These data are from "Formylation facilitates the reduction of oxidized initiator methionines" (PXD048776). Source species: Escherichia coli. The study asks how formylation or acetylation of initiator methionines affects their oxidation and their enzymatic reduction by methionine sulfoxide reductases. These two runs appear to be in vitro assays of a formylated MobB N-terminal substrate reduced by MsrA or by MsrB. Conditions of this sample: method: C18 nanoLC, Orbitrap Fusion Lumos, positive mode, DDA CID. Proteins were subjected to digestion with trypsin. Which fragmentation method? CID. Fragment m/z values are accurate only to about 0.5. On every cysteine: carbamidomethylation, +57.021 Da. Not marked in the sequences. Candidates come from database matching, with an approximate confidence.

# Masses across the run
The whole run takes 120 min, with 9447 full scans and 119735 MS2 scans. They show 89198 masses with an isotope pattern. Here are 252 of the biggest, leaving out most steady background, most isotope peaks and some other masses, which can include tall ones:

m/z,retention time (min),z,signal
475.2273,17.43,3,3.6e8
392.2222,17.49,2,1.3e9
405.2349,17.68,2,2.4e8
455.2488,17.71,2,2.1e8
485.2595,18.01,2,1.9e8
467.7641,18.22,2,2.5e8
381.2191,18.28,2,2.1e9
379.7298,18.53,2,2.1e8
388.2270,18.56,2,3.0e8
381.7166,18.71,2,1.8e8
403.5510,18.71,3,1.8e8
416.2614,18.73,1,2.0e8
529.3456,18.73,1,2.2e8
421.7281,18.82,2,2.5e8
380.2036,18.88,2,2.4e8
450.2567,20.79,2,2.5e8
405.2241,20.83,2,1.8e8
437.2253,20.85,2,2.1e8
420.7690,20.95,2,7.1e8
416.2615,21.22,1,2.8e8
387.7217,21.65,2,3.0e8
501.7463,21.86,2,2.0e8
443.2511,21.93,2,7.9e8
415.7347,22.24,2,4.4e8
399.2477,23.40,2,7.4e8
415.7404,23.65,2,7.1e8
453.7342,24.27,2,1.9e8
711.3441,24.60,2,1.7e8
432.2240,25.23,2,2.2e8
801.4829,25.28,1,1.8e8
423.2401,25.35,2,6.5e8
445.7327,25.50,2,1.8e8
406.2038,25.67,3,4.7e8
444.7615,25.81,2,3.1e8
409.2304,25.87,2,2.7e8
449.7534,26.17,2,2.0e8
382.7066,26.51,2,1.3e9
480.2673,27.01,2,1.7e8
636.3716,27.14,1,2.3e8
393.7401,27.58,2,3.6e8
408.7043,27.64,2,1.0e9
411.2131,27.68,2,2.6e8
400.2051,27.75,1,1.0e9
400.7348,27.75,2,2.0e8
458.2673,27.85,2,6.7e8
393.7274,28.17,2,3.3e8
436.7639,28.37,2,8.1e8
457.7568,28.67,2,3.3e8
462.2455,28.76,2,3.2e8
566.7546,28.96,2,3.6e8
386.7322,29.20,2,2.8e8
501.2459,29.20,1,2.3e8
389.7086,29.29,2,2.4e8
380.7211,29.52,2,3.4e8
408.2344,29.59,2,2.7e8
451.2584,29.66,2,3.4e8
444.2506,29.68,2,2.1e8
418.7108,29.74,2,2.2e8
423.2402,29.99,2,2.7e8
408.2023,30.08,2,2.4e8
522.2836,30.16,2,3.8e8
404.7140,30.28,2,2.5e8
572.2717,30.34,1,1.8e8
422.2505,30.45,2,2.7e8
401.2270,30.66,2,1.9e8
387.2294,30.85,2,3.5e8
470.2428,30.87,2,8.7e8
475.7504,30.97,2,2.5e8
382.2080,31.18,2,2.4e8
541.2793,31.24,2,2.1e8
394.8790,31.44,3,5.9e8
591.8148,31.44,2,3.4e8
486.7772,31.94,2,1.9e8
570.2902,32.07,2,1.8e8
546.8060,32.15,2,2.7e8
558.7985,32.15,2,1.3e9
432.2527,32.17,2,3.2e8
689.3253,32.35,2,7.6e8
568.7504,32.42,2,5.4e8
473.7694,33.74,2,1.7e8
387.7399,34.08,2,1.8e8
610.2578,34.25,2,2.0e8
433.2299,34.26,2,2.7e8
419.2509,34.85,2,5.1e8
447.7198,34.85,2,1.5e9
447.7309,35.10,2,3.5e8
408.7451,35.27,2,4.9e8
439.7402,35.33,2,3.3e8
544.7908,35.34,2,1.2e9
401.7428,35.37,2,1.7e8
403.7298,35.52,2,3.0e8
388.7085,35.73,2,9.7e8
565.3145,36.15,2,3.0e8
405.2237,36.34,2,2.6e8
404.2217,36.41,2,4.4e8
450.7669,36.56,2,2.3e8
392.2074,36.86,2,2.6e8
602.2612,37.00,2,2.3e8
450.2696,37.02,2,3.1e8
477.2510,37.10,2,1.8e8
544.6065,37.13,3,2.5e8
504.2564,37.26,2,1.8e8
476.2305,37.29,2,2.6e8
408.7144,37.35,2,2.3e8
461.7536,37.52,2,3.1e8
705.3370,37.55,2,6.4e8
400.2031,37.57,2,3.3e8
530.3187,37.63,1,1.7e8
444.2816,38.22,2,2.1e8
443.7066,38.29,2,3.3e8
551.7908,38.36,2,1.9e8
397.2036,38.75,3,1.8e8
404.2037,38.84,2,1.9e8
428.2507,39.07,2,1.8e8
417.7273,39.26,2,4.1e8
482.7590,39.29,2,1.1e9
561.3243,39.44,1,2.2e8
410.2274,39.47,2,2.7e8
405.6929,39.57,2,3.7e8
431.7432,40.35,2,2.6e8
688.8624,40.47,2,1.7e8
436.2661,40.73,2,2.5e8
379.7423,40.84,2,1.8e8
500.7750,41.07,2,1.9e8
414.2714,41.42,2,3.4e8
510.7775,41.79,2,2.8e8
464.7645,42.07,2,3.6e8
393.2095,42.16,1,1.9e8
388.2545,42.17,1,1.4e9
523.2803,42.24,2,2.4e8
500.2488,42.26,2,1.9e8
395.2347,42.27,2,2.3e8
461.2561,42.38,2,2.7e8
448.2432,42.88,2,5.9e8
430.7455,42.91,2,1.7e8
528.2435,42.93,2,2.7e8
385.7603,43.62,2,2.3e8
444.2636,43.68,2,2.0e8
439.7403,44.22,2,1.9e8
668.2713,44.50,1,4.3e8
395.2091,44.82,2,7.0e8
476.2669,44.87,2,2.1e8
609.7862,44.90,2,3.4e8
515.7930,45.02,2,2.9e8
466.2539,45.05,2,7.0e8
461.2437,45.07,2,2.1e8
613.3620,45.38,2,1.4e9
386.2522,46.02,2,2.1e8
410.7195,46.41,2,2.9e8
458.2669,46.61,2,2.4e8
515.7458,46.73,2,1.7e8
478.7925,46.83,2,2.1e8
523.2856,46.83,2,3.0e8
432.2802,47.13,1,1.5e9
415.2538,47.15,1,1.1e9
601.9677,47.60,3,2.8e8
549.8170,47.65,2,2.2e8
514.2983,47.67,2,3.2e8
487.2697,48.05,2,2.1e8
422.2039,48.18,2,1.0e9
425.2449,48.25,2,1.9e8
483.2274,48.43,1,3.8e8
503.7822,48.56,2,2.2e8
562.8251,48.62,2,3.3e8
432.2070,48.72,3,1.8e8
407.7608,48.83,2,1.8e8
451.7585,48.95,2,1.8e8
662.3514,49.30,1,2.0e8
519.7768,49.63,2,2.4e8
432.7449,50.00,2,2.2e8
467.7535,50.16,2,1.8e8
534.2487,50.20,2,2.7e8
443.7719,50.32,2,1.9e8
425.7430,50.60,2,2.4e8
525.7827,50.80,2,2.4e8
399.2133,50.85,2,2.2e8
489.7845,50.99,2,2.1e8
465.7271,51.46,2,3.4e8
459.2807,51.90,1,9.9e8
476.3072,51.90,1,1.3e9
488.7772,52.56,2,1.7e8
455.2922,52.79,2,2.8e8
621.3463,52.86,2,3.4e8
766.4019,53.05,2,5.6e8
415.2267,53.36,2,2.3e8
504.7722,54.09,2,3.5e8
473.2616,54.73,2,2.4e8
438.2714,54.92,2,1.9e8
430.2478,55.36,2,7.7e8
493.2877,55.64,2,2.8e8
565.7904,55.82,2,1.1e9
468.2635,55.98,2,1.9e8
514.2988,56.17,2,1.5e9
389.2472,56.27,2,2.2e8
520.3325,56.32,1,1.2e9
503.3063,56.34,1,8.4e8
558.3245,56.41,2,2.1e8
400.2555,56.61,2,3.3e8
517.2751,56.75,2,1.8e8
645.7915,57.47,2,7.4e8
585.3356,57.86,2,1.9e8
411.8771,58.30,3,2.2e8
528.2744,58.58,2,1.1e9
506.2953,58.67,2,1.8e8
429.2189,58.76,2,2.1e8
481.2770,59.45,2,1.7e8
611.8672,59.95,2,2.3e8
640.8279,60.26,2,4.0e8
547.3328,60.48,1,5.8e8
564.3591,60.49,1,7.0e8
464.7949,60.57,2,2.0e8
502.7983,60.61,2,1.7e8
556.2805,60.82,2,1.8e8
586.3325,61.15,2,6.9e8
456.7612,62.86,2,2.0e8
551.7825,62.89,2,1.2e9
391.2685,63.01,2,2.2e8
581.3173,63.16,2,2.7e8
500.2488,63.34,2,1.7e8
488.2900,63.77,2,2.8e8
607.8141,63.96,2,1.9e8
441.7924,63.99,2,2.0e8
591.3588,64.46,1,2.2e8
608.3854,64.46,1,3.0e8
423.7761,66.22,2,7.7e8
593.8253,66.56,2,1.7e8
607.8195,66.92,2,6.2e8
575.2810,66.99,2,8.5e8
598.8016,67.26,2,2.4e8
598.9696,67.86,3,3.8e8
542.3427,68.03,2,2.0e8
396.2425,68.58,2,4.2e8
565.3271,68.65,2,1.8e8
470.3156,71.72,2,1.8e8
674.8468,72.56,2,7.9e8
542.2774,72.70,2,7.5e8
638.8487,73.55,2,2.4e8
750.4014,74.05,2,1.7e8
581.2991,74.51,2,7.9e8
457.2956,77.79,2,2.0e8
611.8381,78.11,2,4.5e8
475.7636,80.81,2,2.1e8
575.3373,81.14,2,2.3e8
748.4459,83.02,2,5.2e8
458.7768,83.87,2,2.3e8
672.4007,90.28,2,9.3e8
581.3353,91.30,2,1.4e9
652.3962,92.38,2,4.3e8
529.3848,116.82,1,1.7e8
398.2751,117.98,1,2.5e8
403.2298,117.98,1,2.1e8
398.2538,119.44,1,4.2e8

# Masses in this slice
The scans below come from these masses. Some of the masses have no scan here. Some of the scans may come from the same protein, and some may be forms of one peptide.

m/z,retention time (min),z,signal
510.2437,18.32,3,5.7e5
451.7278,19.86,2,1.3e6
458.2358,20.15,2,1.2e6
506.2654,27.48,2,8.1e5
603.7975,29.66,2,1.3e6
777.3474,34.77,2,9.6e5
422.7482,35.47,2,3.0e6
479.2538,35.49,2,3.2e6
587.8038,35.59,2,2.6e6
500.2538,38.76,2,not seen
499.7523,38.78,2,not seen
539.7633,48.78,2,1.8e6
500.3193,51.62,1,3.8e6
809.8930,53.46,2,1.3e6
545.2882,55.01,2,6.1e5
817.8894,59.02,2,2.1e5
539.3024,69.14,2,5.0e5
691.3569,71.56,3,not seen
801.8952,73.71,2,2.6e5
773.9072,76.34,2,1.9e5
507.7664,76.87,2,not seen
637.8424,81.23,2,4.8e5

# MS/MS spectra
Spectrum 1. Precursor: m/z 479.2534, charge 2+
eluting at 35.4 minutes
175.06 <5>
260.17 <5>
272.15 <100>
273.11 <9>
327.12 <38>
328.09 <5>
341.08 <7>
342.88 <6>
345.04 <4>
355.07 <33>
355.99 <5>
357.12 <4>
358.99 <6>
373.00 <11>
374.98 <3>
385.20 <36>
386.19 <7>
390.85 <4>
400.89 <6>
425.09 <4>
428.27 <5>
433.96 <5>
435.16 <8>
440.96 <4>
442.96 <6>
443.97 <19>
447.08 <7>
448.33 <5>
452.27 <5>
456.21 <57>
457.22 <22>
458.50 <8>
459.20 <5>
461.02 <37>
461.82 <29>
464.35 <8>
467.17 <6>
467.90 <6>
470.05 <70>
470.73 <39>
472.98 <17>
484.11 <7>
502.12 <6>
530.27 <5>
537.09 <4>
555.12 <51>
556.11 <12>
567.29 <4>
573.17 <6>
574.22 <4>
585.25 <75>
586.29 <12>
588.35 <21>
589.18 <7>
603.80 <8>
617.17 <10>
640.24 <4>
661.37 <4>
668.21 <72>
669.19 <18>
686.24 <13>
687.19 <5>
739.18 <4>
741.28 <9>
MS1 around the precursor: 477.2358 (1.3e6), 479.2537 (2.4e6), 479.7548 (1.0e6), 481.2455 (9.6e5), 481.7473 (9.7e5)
Top hit: ESGVEAIPR - 99%
Source protein: Hydrogenase 2 maturation protease (hybD, P37182)
Marked peaks: 175.06 = y1, 272.15 = y2, 355.07 = b4-H2O, 355.99 = b4-H2O+i, 373.00 = b4, 385.20 = y3, 386.19 = y3+i, 456.21 = y4, 457.22 = y4+i, 470.05 = prec-H2O^2, 484.11 = b5-H2O, 502.12 = b5, 555.12 = b6-H2O, 556.11 = b6-H2O+i, 567.29 = y5-H2O, 573.17 = b6, 585.25 = y5, 586.29 = y5+i, 668.21 = b7-H2O, 669.19 = b7-H2O+i, 686.24 = b7, 687.19 = b7+i, 741.28 = y7

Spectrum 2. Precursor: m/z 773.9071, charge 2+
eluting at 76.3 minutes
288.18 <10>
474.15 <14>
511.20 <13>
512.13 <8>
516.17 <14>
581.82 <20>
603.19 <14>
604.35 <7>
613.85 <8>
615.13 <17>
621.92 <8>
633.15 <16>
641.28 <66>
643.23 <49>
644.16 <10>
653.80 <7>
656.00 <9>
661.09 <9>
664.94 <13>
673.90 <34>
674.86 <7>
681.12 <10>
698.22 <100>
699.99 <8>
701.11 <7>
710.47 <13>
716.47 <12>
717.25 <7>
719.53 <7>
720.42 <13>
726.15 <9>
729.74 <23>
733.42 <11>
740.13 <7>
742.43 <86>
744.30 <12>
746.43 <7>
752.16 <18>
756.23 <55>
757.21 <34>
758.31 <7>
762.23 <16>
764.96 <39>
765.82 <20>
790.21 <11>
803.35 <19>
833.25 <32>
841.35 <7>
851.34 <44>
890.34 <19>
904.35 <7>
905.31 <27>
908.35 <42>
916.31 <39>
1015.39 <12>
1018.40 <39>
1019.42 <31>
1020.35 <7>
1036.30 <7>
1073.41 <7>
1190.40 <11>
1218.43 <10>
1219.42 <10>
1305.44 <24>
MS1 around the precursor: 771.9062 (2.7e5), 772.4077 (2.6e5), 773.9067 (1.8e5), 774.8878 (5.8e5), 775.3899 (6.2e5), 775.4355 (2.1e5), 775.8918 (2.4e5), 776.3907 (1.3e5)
Top hit: SLQSINTSLEADLR - 99%
Source protein: DNA recombination protein RmuC (rmuC, P0AG72)
Marked peaks: 288.18 = y2, 474.15 = y4, 511.20 = b5-H2O, 603.19 = y5, 604.35 = y5+i, 615.13 = a6, 643.23 = b6, 644.16 = b6+i, 664.94 = y12-H2O^2, 673.90 = y12^2, 716.47 = y6, 726.15 = b7-H2O, 744.30 = b7, 764.96 = prec-H2O^2, 803.35 = y7, 904.35 = y8, 1018.40 = y9, 1019.42 = y9+i, 1073.41 = b10, 1218.43 = y11, 1219.42 = y11+i

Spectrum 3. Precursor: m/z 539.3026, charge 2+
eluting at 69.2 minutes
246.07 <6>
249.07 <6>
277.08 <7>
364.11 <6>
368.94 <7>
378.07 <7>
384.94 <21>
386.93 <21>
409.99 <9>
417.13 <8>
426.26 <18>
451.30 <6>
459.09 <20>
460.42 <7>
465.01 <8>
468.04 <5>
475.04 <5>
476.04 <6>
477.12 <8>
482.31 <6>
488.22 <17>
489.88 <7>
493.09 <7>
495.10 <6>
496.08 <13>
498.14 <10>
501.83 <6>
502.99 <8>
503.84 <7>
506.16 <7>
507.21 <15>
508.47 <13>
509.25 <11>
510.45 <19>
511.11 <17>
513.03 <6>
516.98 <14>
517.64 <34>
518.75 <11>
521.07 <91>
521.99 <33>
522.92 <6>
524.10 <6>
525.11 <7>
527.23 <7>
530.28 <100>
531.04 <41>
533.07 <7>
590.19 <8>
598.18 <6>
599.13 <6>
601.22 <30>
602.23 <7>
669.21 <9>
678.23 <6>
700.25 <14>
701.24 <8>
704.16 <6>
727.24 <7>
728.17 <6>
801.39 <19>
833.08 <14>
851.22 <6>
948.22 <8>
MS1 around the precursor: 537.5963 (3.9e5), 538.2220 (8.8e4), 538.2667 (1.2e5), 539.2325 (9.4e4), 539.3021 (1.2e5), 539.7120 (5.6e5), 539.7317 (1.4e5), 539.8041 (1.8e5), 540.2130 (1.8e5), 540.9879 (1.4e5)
Top hit: M[+31.9898]LTVIAEIR - 90%
Source protein: Probable quinol monooxygenase YgiN (ygiN, P0ADU3)
Marked peaks: 249.07 = a2, 277.08 = b2, 378.07 = b3, 417.13 = y3, 459.09 = b4-H2O, 477.12 = b4, 488.22 = y4, 530.28 = prec-H2O^2, 590.19 = b5, 601.22 = y5, 602.23 = y5+i, 700.25 = y6, 701.24 = y6+i, 801.39 = y7

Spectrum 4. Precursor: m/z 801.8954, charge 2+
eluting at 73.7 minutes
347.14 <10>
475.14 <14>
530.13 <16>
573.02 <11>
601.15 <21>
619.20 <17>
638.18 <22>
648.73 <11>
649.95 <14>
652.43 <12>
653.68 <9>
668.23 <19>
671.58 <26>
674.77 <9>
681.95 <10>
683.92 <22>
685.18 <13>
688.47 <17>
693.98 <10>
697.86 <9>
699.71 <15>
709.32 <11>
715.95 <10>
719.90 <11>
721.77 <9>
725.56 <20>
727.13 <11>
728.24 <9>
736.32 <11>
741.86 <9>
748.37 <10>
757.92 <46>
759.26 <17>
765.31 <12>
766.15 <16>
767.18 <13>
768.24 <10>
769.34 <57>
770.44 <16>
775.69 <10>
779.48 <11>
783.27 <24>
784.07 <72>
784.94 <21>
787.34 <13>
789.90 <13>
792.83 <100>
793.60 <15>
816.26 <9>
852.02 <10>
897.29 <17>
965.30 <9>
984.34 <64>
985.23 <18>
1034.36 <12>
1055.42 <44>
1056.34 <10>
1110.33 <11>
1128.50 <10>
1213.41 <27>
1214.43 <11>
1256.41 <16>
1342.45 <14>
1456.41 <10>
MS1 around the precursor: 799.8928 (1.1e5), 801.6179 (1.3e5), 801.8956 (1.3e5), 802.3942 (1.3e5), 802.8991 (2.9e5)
Top hit: LFEGTASQMYQSLK - 99%
Source protein: Hydroxyacylglutathione hydrolase (gloB, P0AC85)
Marked peaks: 347.14 = y3, 475.14 = y4, 530.13 = b5-H2O, 601.15 = b6-H2O, 619.20 = b6, 638.18 = y5, 769.34 = y6, 770.44 = y6+i, 792.83 = prec-H2O^2, 816.26 = b8-H2O, 897.29 = y7, 965.30 = b9, 984.34 = y8, 985.23 = y8+i, 1055.42 = y9, 1056.34 = y9+i, 1110.33 = b10-H2O, 1128.50 = b10, 1213.41 = y11, 1214.43 = y11+i, 1256.41 = b11, 1342.45 = y12, 1456.41 = b13

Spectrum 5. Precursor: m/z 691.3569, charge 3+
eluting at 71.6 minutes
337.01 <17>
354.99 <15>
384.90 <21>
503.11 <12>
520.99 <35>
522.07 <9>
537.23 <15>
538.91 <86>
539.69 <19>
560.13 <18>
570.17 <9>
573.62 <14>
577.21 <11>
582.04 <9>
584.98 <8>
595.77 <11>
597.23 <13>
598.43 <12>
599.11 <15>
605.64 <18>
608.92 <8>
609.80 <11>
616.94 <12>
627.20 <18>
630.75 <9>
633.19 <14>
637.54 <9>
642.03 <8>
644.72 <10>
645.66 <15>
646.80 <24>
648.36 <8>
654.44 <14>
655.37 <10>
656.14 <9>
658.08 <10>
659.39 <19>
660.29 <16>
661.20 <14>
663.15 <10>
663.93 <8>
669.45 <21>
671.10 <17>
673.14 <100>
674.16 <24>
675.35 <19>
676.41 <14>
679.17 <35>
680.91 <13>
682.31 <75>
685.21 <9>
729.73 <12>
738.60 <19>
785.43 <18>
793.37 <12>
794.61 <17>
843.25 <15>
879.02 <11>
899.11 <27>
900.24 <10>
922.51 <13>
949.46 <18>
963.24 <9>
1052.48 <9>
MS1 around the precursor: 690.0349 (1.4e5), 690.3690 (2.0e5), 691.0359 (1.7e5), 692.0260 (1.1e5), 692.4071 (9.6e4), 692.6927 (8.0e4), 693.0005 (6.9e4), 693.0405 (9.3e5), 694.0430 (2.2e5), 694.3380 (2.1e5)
Top hit: NLQQLNAQM[+15.9949]AQEAINLTR - 90%
Source protein: DNA recombination protein RmuC (rmuC, P0AG72)
Marked peaks: 503.11 = y4, 582.04 = y10^2, 597.23 = b5, 669.45 = y6-H2O, 738.60 = y13^2, 785.43 = b14^2, 899.11 = b16^2, 949.46 = b17^2

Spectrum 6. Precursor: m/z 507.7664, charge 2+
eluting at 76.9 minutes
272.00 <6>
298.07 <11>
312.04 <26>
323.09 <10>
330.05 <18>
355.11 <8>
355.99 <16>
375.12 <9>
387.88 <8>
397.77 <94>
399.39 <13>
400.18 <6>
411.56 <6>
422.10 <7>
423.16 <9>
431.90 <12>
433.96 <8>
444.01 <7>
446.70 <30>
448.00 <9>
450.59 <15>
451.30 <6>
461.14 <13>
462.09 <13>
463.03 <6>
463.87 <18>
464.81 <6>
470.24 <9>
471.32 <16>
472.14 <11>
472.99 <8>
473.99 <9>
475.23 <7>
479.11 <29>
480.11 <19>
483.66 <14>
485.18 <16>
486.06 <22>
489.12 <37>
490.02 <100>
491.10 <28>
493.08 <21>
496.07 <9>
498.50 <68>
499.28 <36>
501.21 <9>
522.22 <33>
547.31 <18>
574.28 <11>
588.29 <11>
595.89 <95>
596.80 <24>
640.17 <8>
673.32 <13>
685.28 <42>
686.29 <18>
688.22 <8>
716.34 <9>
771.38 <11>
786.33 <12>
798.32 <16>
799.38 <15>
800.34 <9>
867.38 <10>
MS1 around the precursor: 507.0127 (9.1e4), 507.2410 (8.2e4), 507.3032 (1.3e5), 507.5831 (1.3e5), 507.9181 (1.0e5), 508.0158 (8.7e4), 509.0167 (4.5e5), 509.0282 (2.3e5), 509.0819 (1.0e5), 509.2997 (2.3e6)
Top hit: DTLYFSLR - 99%
Source protein: Uncharacterized protein YbcH (ybcH, P37325)
Marked peaks: 312.04 = b3-H2O, 330.05 = b3, 375.12 = y3, 493.08 = b4, 498.50 = prec-H2O^2, 522.22 = y4, 640.17 = b5, 685.28 = y5, 686.29 = y5+i, 798.32 = y6

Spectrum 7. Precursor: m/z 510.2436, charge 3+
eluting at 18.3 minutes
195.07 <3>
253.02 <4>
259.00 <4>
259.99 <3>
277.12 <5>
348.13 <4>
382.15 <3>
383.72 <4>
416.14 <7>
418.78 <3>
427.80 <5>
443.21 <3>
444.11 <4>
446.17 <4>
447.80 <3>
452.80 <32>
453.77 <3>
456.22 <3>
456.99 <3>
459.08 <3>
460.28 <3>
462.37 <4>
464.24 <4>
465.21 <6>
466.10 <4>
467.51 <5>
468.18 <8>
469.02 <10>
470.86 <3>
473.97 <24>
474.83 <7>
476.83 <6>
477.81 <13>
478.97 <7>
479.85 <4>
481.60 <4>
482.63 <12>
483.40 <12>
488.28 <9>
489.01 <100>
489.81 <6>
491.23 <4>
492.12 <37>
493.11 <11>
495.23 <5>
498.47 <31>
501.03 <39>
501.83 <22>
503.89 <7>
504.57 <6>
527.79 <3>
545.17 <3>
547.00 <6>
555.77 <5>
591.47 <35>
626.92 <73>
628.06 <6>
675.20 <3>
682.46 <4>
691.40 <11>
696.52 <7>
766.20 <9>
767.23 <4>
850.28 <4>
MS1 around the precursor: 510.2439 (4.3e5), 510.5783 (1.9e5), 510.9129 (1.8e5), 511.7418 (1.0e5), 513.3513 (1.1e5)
Top hit: M[+15.9949]EAAQQHADDKIR - 99%
Source protein: DNA recombination protein RmuC (rmuC, P0AG72)
Marked peaks: 277.12 = b2, 348.13 = b3, 427.80 = y7^2, 492.12 = y8^2, 591.47 = y10^2, 626.92 = y11^2, 675.20 = b6, 691.40 = y12^2

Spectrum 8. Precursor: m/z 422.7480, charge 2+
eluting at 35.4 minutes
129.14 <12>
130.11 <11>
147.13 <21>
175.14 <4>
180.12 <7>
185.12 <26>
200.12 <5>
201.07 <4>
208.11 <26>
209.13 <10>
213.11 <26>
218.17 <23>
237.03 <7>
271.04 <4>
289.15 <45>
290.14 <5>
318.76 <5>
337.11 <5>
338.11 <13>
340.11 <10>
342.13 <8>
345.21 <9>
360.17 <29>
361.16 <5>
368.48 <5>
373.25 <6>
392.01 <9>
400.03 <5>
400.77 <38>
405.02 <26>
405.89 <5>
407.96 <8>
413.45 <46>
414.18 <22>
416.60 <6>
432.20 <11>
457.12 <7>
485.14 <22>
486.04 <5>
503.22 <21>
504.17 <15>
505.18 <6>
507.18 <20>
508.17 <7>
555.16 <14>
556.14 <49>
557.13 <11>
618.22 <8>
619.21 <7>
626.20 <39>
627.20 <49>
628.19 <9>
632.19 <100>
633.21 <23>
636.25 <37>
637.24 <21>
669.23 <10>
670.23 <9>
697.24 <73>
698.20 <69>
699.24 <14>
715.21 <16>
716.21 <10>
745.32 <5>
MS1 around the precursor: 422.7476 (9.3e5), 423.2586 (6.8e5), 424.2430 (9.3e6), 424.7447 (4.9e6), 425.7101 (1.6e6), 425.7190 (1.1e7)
Top hit: VLEASGLR - 99%
Source protein: DNA recombination protein RmuC (rmuC, P0AG72)
Marked peaks: 175.14 = y1, 185.12 = a2, 213.11 = b2, 271.04 = y2-NH3, 342.13 = b3, 345.21 = y3, 373.25 = y7^2, 413.45 = prec-H2O^2, 432.20 = y4, 503.22 = y5, 632.19 = y6, 633.21 = y6+i, 745.32 = y7

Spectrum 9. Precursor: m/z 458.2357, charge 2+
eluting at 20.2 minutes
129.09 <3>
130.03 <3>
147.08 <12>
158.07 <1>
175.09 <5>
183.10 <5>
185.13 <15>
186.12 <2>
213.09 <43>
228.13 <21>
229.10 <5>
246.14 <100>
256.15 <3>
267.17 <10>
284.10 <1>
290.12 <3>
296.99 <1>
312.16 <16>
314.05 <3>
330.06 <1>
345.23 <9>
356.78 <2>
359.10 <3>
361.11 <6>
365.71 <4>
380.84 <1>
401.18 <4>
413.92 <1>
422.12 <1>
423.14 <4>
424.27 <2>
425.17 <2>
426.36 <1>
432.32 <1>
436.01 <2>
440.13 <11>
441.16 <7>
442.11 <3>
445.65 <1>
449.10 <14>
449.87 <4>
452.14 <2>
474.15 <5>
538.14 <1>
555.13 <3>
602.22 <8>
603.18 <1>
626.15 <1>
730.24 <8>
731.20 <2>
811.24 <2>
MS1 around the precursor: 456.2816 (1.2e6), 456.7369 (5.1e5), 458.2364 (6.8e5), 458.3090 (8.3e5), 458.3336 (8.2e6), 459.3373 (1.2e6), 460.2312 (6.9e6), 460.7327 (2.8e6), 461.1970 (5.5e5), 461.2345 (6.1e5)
Top hit: NAQQIADR - 99%
Source protein: DNA recombination protein RmuC (rmuC, P0AG72)
Marked peaks: 175.09 = y1, 290.12 = y2, 314.05 = b3, 361.11 = y3, 365.71 = y6^2, 401.18 = y7^2, 425.17 = b4-NH3, 442.11 = b4, 449.10 = prec-H2O^2, 474.15 = y4, 555.13 = b5, 602.22 = y5, 603.18 = y5+i, 730.24 = y6, 731.20 = y6+i

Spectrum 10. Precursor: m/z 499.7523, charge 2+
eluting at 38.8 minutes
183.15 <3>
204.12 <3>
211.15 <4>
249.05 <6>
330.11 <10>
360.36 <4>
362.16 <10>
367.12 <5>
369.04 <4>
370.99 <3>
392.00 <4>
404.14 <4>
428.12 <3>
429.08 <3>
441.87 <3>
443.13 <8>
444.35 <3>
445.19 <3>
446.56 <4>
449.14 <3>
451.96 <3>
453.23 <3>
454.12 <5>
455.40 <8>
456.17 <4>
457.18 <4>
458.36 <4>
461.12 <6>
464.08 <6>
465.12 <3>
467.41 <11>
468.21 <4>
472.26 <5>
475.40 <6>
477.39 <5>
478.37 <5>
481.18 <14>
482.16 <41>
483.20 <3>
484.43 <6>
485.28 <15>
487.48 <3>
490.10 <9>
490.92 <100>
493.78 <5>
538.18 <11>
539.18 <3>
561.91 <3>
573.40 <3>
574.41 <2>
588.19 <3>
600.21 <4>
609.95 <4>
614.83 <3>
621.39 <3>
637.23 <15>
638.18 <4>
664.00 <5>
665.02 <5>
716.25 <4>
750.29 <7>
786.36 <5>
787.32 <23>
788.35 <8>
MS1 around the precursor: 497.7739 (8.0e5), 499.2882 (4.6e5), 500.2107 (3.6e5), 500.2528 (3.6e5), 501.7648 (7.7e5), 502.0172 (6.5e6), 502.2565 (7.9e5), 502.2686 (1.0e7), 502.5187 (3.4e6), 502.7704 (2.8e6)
Top hit: M[+15.9949]TLVAYER - 95%
Source protein: DNA recombination protein RmuC (rmuC, P0AG72)
Marked peaks: 249.05 = b2, 362.16 = b3, 443.13 = b4-H2O, 449.14 = y3-H2O, 461.12 = b4, 490.92 = prec-H2O^2, 538.18 = y4, 539.18 = y4+i, 637.23 = y5, 638.18 = y5+i, 750.29 = y6

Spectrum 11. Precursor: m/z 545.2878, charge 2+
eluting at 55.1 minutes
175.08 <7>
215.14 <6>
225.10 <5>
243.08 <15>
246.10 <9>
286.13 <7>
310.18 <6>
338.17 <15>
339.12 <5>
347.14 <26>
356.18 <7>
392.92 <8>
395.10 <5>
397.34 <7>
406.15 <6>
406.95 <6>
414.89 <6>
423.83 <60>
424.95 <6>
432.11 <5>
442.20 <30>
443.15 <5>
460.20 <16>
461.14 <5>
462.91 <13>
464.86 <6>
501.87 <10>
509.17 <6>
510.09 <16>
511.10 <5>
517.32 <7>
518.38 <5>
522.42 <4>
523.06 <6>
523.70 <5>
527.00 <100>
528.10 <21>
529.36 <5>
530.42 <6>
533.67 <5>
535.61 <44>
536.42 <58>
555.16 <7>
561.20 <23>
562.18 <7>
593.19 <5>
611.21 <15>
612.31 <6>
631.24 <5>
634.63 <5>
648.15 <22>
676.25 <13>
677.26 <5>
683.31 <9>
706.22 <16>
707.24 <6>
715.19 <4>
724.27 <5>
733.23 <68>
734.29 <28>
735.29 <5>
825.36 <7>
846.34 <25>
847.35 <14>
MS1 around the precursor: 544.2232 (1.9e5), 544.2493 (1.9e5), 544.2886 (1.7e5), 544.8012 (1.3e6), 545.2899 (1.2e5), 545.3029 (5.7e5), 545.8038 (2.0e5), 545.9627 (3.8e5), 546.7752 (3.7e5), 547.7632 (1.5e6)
Top hit: DYQQLPGLR - 95%
Source protein: DNA recombination protein RmuC (rmuC, P0AG72)
Marked peaks: 175.08 = y1, 406.95 = b3, 442.20 = y4, 443.15 = y4+i, 536.42 = prec-H2O^2, 555.16 = y5, 631.24 = b5-NH3, 648.15 = b5, 683.31 = y6

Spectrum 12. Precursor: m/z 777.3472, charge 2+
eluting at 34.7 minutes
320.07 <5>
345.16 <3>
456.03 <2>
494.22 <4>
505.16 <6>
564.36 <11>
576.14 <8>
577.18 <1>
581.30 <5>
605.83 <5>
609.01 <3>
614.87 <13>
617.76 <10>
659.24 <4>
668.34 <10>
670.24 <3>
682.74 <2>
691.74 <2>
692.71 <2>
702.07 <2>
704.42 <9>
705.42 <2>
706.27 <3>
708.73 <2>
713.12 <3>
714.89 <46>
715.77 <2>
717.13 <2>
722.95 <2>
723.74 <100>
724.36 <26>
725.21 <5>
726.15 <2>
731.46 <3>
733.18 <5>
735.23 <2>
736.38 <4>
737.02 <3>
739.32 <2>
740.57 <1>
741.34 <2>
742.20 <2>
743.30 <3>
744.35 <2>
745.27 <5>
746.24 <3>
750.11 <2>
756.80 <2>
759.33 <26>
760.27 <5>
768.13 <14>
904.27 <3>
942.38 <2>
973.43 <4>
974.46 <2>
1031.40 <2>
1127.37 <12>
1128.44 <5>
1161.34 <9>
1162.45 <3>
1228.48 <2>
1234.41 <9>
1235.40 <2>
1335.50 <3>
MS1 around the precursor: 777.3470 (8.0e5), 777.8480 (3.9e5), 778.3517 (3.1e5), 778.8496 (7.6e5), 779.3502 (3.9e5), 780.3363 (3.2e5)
Top hit: AM[+15.9949]TP[+15.9949]GCTVQACGLR - 70%
Source protein: Putative peroxiredoxin bcp (bcp, P0AE54), if the peptide is right
Marked peaks: 320.07 = b3, 345.16 = y3, 505.16 = y4, 576.14 = y5, 577.18 = y5+i, 617.76 = y11^2, 668.34 = y12^2, 704.42 = y6, 705.42 = y6+i, 733.18 = b7-H2O, 768.13 = prec-H2O^2, 904.27 = y8, 1234.41 = y11, 1235.40 = y11+i, 1335.50 = y12

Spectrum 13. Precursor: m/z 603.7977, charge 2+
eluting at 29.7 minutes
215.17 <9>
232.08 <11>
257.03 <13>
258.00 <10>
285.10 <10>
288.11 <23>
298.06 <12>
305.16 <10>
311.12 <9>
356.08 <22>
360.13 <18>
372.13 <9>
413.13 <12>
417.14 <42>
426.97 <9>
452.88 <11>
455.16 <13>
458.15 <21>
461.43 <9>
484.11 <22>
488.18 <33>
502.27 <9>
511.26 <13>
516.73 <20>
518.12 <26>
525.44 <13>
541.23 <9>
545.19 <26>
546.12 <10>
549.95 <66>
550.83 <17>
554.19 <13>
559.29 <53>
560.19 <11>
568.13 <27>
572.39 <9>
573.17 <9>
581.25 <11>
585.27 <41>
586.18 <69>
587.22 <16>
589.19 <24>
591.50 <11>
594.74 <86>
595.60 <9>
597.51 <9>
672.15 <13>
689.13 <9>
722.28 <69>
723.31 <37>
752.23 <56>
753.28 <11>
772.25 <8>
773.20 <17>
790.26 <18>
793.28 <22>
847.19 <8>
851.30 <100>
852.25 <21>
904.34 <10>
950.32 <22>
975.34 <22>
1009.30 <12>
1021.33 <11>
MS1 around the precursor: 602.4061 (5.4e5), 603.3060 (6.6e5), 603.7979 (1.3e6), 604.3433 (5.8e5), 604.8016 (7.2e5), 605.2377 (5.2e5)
Top hit: ANAVVM[+31.9898]ATGGAGR - 90%
Source protein: Fumarate reductase flavoprotein subunit (frdA, P00363)
Marked peaks: 232.08 = y2, 257.03 = b3, 285.10 = y3-H2O, 356.08 = b4, 360.13 = y4, 417.14 = y5, 455.16 = b5, 511.26 = y11^2, 518.12 = y6, 568.13 = y12^2, 589.19 = y7, 594.74 = prec-H2O^2, 689.13 = b7, 752.23 = y8, 753.28 = y8+i, 772.25 = b8-H2O, 790.26 = b8, 851.30 = y9, 852.25 = y9+i, 904.34 = b10, 950.32 = y10, 975.34 = b11, 1021.33 = y11

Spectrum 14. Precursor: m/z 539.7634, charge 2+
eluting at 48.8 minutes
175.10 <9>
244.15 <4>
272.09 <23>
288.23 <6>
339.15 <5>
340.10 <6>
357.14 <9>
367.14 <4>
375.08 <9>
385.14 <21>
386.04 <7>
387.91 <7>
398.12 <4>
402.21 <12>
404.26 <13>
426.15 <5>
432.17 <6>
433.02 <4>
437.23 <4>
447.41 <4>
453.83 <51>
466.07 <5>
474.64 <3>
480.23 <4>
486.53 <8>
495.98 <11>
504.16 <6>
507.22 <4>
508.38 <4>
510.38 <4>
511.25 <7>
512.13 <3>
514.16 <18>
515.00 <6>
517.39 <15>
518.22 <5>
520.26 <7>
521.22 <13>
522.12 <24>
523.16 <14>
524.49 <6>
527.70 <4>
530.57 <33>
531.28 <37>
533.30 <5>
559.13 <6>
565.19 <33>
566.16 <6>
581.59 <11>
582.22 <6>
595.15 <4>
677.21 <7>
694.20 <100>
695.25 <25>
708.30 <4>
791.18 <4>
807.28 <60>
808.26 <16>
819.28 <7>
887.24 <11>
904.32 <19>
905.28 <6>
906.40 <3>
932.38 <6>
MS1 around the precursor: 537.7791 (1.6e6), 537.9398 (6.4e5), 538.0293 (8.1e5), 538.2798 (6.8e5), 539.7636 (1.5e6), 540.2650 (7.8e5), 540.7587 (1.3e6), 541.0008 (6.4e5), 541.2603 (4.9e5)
Top hit: GDVLEM[+31.9898]NIR - 90%
Source protein: Probable quinol monooxygenase YgiN (ygiN, P0ADU3)
Marked peaks: 175.10 = y1, 244.15 = a3, 272.09 = b3, 288.23 = y2, 357.14 = a4, 367.14 = b4-H2O, 385.14 = b4, 386.04 = b4+i, 402.21 = y3, 404.26 = y6^2, 453.83 = y7^2, 511.25 = y8^2, 514.16 = b5, 515.00 = b5+i, 530.57 = prec-H2O^2, 565.19 = y4, 566.16 = y4+i, 694.20 = y5, 695.25 = y5+i, 791.18 = b7, 807.28 = y6, 808.26 = y6+i, 887.24 = b8-NH3, 904.32 = b8, 905.28 = b8+i

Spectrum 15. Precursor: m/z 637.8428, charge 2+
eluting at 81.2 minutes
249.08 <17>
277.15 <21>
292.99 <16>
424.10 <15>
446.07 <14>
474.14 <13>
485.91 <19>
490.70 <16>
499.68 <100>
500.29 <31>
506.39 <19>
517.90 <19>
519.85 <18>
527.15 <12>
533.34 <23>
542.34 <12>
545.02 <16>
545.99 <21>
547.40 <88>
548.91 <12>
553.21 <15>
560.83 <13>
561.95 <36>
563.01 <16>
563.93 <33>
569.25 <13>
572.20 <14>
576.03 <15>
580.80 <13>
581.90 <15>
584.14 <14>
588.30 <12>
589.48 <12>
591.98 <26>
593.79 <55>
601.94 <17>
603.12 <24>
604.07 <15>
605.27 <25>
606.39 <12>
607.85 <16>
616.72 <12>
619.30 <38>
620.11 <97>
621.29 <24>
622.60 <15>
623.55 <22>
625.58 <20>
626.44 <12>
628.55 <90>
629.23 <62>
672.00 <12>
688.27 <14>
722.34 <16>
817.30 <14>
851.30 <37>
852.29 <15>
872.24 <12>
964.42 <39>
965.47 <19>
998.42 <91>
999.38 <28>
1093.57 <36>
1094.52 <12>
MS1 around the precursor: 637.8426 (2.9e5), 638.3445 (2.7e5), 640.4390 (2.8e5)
Top hit: YLPVAHGILEY - 90%
Source protein: Uncharacterized protein YbcH (ybcH, P37325)
Marked peaks: 249.08 = a2, 277.15 = b2, 292.99 = y2-H2O, 424.10 = y3, 499.68 = y9^2, 547.40 = b10^2 or y10-H2O^2, 628.55 = prec-H2O^2, 851.30 = b8, 852.29 = b8+i, 964.42 = b9, 965.47 = b9+i, 998.42 = y9, 999.38 = y9+i, 1093.57 = b10, 1094.52 = b10+i

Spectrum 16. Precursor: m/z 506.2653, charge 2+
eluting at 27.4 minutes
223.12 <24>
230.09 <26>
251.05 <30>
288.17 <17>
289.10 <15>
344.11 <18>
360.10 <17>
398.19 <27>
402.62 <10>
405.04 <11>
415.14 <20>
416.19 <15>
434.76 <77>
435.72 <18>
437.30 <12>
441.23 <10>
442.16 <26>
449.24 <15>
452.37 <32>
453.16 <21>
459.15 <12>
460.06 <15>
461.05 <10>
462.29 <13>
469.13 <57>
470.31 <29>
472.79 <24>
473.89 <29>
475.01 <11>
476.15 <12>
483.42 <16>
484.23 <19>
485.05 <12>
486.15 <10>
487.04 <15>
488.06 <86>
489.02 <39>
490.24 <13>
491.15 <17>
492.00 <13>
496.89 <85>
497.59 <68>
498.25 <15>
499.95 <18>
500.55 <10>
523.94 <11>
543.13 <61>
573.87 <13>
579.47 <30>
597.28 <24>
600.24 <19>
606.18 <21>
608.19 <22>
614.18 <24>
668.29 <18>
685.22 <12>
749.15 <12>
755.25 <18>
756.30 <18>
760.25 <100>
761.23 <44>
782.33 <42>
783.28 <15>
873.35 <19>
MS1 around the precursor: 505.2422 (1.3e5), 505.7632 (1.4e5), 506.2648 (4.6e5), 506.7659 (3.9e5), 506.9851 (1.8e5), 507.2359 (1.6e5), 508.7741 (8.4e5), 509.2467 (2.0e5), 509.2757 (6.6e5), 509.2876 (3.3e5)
Top hit: AAIAAAQANPN - 99%
Source protein: Fumarate reductase flavoprotein subunit (frdA, P00363)
Marked peaks: 230.09 = y2, 344.11 = y3, 398.19 = b5, 415.14 = y4, 469.13 = b6, 496.89 = prec-H2O^2, 543.13 = y5, 597.28 = b7, 614.18 = y6, 668.29 = b8, 685.22 = y7, 756.30 = y8, 782.33 = b9, 783.28 = b9+i

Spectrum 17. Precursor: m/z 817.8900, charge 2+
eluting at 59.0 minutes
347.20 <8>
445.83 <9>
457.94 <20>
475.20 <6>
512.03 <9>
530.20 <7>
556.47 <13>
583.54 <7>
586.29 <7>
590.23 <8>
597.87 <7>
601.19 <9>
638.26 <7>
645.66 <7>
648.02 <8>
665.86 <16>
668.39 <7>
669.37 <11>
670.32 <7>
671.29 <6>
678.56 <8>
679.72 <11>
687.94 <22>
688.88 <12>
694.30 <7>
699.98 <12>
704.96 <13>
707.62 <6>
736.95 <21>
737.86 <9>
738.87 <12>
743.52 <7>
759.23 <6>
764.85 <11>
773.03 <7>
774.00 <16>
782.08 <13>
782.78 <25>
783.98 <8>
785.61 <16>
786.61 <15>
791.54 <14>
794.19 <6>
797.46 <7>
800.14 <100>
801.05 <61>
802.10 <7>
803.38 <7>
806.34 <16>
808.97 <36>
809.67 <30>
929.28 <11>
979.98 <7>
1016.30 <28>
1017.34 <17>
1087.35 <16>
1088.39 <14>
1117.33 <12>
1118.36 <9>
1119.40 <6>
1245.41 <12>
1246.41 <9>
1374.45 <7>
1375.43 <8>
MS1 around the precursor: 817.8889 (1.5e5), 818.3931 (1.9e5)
Compared with scan 4, the neutral mass is about 31.99 Da heavier. Shared peaks include scan 4's y3, y4 and y5. Moved by the same mass: scan 4's y7 to 929.28, y8 to 1016.30, y9 to 1087.35, y11 to 1245.41, y12 to 1374.45.
Top hit: LFEGTASQM[+31.9898]YQSLK - 90%
Source protein: Hydroxyacylglutathione hydrolase (gloB, P0AC85)
Marked peaks: 347.20 = y3, 475.20 = y4, 530.20 = b5-H2O, 601.19 = b6-H2O, 638.26 = y5, 808.97 = prec-H2O^2, 809.67 = prec-NH3^2, 929.28 = y7, 1016.30 = y8, 1017.34 = y8+i, 1087.35 = y9, 1088.39 = y9+i, 1245.41 = y11, 1246.41 = y11+i, 1374.45 = y12, 1375.43 = b12

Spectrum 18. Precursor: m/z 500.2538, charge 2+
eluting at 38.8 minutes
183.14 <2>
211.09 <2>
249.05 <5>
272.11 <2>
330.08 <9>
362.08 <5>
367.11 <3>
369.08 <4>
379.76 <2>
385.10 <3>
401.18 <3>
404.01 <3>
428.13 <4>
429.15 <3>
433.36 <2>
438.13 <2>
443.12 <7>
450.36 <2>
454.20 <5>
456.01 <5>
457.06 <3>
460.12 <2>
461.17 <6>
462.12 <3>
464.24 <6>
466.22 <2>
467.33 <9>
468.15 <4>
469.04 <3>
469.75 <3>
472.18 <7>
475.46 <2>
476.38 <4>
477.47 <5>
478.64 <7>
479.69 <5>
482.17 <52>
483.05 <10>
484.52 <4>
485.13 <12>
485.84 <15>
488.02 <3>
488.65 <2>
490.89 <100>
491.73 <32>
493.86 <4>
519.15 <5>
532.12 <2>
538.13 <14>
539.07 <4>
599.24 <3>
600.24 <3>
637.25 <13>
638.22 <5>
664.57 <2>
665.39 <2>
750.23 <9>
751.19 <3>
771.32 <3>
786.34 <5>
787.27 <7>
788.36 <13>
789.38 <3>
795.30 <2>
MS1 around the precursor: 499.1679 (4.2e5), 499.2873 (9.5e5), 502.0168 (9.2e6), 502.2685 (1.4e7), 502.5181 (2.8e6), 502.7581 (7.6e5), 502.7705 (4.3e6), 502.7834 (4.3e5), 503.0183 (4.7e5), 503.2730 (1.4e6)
Top hit: M[+15.9949]TLVAYER with an M+1 precursor - 95%
Source protein: DNA recombination protein RmuC (rmuC, P0AG72)
Marked peaks: 249.05 = b2, 362.08 = b3, 443.12 = b4-H2O, 461.17 = b4, 467.33 = y3, 490.89 = prec-H2O^2, 532.12 = b5, 538.13 = y4, 539.07 = y4+i, 637.25 = y5, 638.22 = y5+i, 750.23 = y6, 751.19 = y6+i

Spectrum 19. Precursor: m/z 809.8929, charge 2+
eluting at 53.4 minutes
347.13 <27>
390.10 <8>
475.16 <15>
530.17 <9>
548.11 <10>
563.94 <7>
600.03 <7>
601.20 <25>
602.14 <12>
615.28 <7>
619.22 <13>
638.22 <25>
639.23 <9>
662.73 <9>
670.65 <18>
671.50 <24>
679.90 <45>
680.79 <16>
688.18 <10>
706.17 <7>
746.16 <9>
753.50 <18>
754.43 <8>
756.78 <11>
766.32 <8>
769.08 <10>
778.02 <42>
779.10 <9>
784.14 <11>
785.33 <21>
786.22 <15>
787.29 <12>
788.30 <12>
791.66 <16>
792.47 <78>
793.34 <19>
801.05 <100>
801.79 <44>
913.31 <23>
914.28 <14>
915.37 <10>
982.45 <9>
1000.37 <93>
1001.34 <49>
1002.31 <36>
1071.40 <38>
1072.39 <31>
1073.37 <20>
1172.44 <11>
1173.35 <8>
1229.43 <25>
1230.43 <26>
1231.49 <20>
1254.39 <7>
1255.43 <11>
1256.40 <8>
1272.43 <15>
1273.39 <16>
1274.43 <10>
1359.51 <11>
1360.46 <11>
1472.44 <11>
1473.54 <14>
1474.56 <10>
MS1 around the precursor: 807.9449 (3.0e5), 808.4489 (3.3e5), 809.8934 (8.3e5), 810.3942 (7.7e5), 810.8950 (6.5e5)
Relative to scan 4, the neutral mass is about 16.00 Da heavier. Recurring here: that scan's b6, y3, y4 and y5. Shifted by that mass: scan 4's b11 to 1272.43, b13 to 1472.44, y6 to 785.33, y7 to 913.31, y8 to 1000.37.
Top hit: LFEGTASQM[+15.9949]YQSLK - 99%
Source protein: Hydroxyacylglutathione hydrolase (gloB, P0AC85)
Marked peaks: 347.13 = y3, 390.10 = b3, 475.16 = y4, 530.17 = b5-H2O, 548.11 = b5, 601.20 = b6-H2O, 602.14 = b6-H2O+i, 615.28 = y11^2, 619.22 = b6, 638.22 = y5, 639.23 = y5+i, 679.90 = y12^2, 688.18 = b7-H2O, 706.17 = b7, 753.50 = y13^2, 785.33 = y6, 801.05 = prec-H2O^2, 801.79 = prec-NH3^2, 913.31 = y7, 914.28 = y7+i, 1000.37 = y8, 1001.34 = y8+i, 1071.40 = y9, 1072.39 = y9+i, 1172.44 = y10, 1173.35 = y10+i, 1229.43 = y11, 1254.39 = b11-H2O, 1255.43 = b11-NH3, 1256.40 = b11-NH3+i, 1272.43 = b11, 1359.51 = b12, 1360.46 = b12+i, 1472.44 = b13

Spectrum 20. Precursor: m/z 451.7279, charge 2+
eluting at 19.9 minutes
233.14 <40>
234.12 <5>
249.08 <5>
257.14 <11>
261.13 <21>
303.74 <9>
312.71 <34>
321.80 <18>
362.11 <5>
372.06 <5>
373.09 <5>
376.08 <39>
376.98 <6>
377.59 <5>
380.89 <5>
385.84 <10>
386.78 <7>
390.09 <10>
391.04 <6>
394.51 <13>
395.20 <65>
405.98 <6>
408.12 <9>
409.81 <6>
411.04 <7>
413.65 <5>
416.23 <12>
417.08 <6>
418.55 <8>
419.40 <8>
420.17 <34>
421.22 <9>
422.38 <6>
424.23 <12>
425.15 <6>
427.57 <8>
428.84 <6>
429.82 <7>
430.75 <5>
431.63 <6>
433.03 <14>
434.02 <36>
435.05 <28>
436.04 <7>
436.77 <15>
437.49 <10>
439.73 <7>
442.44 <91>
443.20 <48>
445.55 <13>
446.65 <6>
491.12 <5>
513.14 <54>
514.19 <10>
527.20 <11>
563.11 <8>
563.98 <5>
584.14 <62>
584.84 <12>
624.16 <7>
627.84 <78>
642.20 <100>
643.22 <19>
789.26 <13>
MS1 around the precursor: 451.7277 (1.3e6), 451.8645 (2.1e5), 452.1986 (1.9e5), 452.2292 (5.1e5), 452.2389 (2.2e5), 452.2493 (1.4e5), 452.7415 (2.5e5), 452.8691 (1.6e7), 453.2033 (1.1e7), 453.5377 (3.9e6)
Top hit: IFEHSNR - 95%
Source protein: DNA recombination protein RmuC (rmuC, P0AG72)
Marked peaks: 233.14 = a2, 257.14 = y4^2, 261.13 = b2, 321.80 = y5^2, 362.11 = a3, 372.06 = b3-H2O, 376.08 = y3, 376.98 = y3+i, 390.09 = b3, 395.20 = y6^2, 442.44 = prec-H2O^2, 513.14 = y4, 514.19 = y4+i, 527.20 = b4, 624.16 = y5-H2O, 642.20 = y5, 643.22 = y5+i, 789.26 = y6

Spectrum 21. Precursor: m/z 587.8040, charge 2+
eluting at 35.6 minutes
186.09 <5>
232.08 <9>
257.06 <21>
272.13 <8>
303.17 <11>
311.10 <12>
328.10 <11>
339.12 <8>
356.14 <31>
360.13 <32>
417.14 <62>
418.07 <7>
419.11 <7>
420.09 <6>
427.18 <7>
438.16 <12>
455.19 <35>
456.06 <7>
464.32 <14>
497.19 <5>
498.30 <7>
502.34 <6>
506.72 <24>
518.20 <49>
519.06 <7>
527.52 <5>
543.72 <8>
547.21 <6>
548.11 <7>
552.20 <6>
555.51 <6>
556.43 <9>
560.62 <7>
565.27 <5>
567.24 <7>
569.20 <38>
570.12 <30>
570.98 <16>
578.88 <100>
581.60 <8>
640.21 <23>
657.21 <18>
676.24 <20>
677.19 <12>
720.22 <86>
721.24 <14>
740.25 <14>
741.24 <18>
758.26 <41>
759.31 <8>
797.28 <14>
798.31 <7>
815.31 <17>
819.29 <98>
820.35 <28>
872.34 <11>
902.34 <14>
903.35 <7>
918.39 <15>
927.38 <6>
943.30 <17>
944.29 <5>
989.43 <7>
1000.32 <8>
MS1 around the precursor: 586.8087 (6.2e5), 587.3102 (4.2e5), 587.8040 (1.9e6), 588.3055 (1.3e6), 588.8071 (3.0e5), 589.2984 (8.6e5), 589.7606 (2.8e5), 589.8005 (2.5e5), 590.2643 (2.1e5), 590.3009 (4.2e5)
Relative to scan 13, the neutral mass is about 31.99 Da lighter. Recurring here: scan 13's b3, b4, b5, y2, y4, y5 and y6. Moved by the same mass: that scan's b7 to 657.21, b8 to 758.26, b10 to 872.34, b11 to 943.30, y8 to 720.22.
Top hit: ANAVVMATGGAGR - 99%
Source protein: Fumarate reductase flavoprotein subunit (frdA, P00363)
Marked peaks: 186.09 = b2, 232.08 = y2, 257.06 = b3, 303.17 = y3, 328.10 = a4, 339.12 = b4-NH3, 356.14 = b4, 360.13 = y4, 417.14 = y5, 418.07 = y5+i, 427.18 = a5, 438.16 = b5-NH3, 455.19 = b5, 456.06 = b5+i, 518.20 = y6, 519.06 = y6+i, 552.20 = y12^2, 569.20 = b6-NH3, 578.88 = prec-H2O^2, 640.21 = b7-NH3, 657.21 = b7, 720.22 = y8, 721.24 = y8+i, 740.25 = b8-H2O, 741.24 = b8-NH3, 758.26 = b8, 759.31 = b8+i, 797.28 = b9-H2O, 815.31 = b9, 819.29 = y9, 820.35 = y9+i, 872.34 = b10, 918.39 = y10, 943.30 = b11, 944.29 = b11+i, 989.43 = y11, 1000.32 = b12

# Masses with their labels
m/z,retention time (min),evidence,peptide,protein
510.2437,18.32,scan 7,M[+15.9949]EAAQQHADDKIR,rmuC
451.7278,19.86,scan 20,IFEHSNR,rmuC
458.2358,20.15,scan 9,NAQQIADR,rmuC
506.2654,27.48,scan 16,AAIAAAQANPN,frdA
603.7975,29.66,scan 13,ANAVVM[+31.9898]ATGGAGR,frdA
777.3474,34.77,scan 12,AM[+15.9949]TP[+15.9949]GCTVQACGLR (uncertain),"bcp, if the peptide is right"
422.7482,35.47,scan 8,VLEASGLR,rmuC
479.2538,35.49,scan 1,ESGVEAIPR,hybD
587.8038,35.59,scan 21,ANAVVMATGGAGR,frdA
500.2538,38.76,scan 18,M[+15.9949]TLVAYER with an M+1 precursor,rmuC
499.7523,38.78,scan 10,M[+15.9949]TLVAYER,rmuC
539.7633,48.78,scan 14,GDVLEM[+31.9898]NIR,ygiN
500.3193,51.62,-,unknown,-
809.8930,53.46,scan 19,LFEGTASQM[+15.9949]YQSLK,gloB
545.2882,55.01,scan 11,DYQQLPGLR,rmuC
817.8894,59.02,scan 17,LFEGTASQM[+31.9898]YQSLK,gloB
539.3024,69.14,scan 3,M[+31.9898]LTVIAEIR,ygiN
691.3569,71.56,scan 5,NLQQLNAQM[+15.9949]AQEAINLTR,rmuC
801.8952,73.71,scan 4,LFEGTASQMYQSLK,gloB
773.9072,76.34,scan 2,SLQSINTSLEADLR,rmuC
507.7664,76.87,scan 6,DTLYFSLR,ybcH
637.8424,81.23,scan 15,YLPVAHGILEY,ybcH

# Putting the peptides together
- Scans 2, 5, 7, 8, 9, 10, 11, 18 and 20: 8 peptides of DNA recombination protein RmuC (rmuC, P0AG72). These scans cover residues 71-84, 90-102, 122-128, 176-193, 213-220, 259-266, 298-306 and 367-374 of its 475 residues.
- Scans 3 and 14: 2 peptides of Probable quinol monooxygenase YgiN (ygiN, P0ADU3). These scans cover residues 1-9 and 90-98 of its 104 residues.
- Scans 6 and 15: 2 peptides of Uncharacterized protein YbcH (ybcH, P37325). These scans cover residues 278-296 of its 296 residues.
- Scans 13, 16 and 21: 2 peptides of Fumarate reductase flavoprotein subunit (frdA, P00363). These scans cover residues 20-30 and 186-198 of its 602 residues.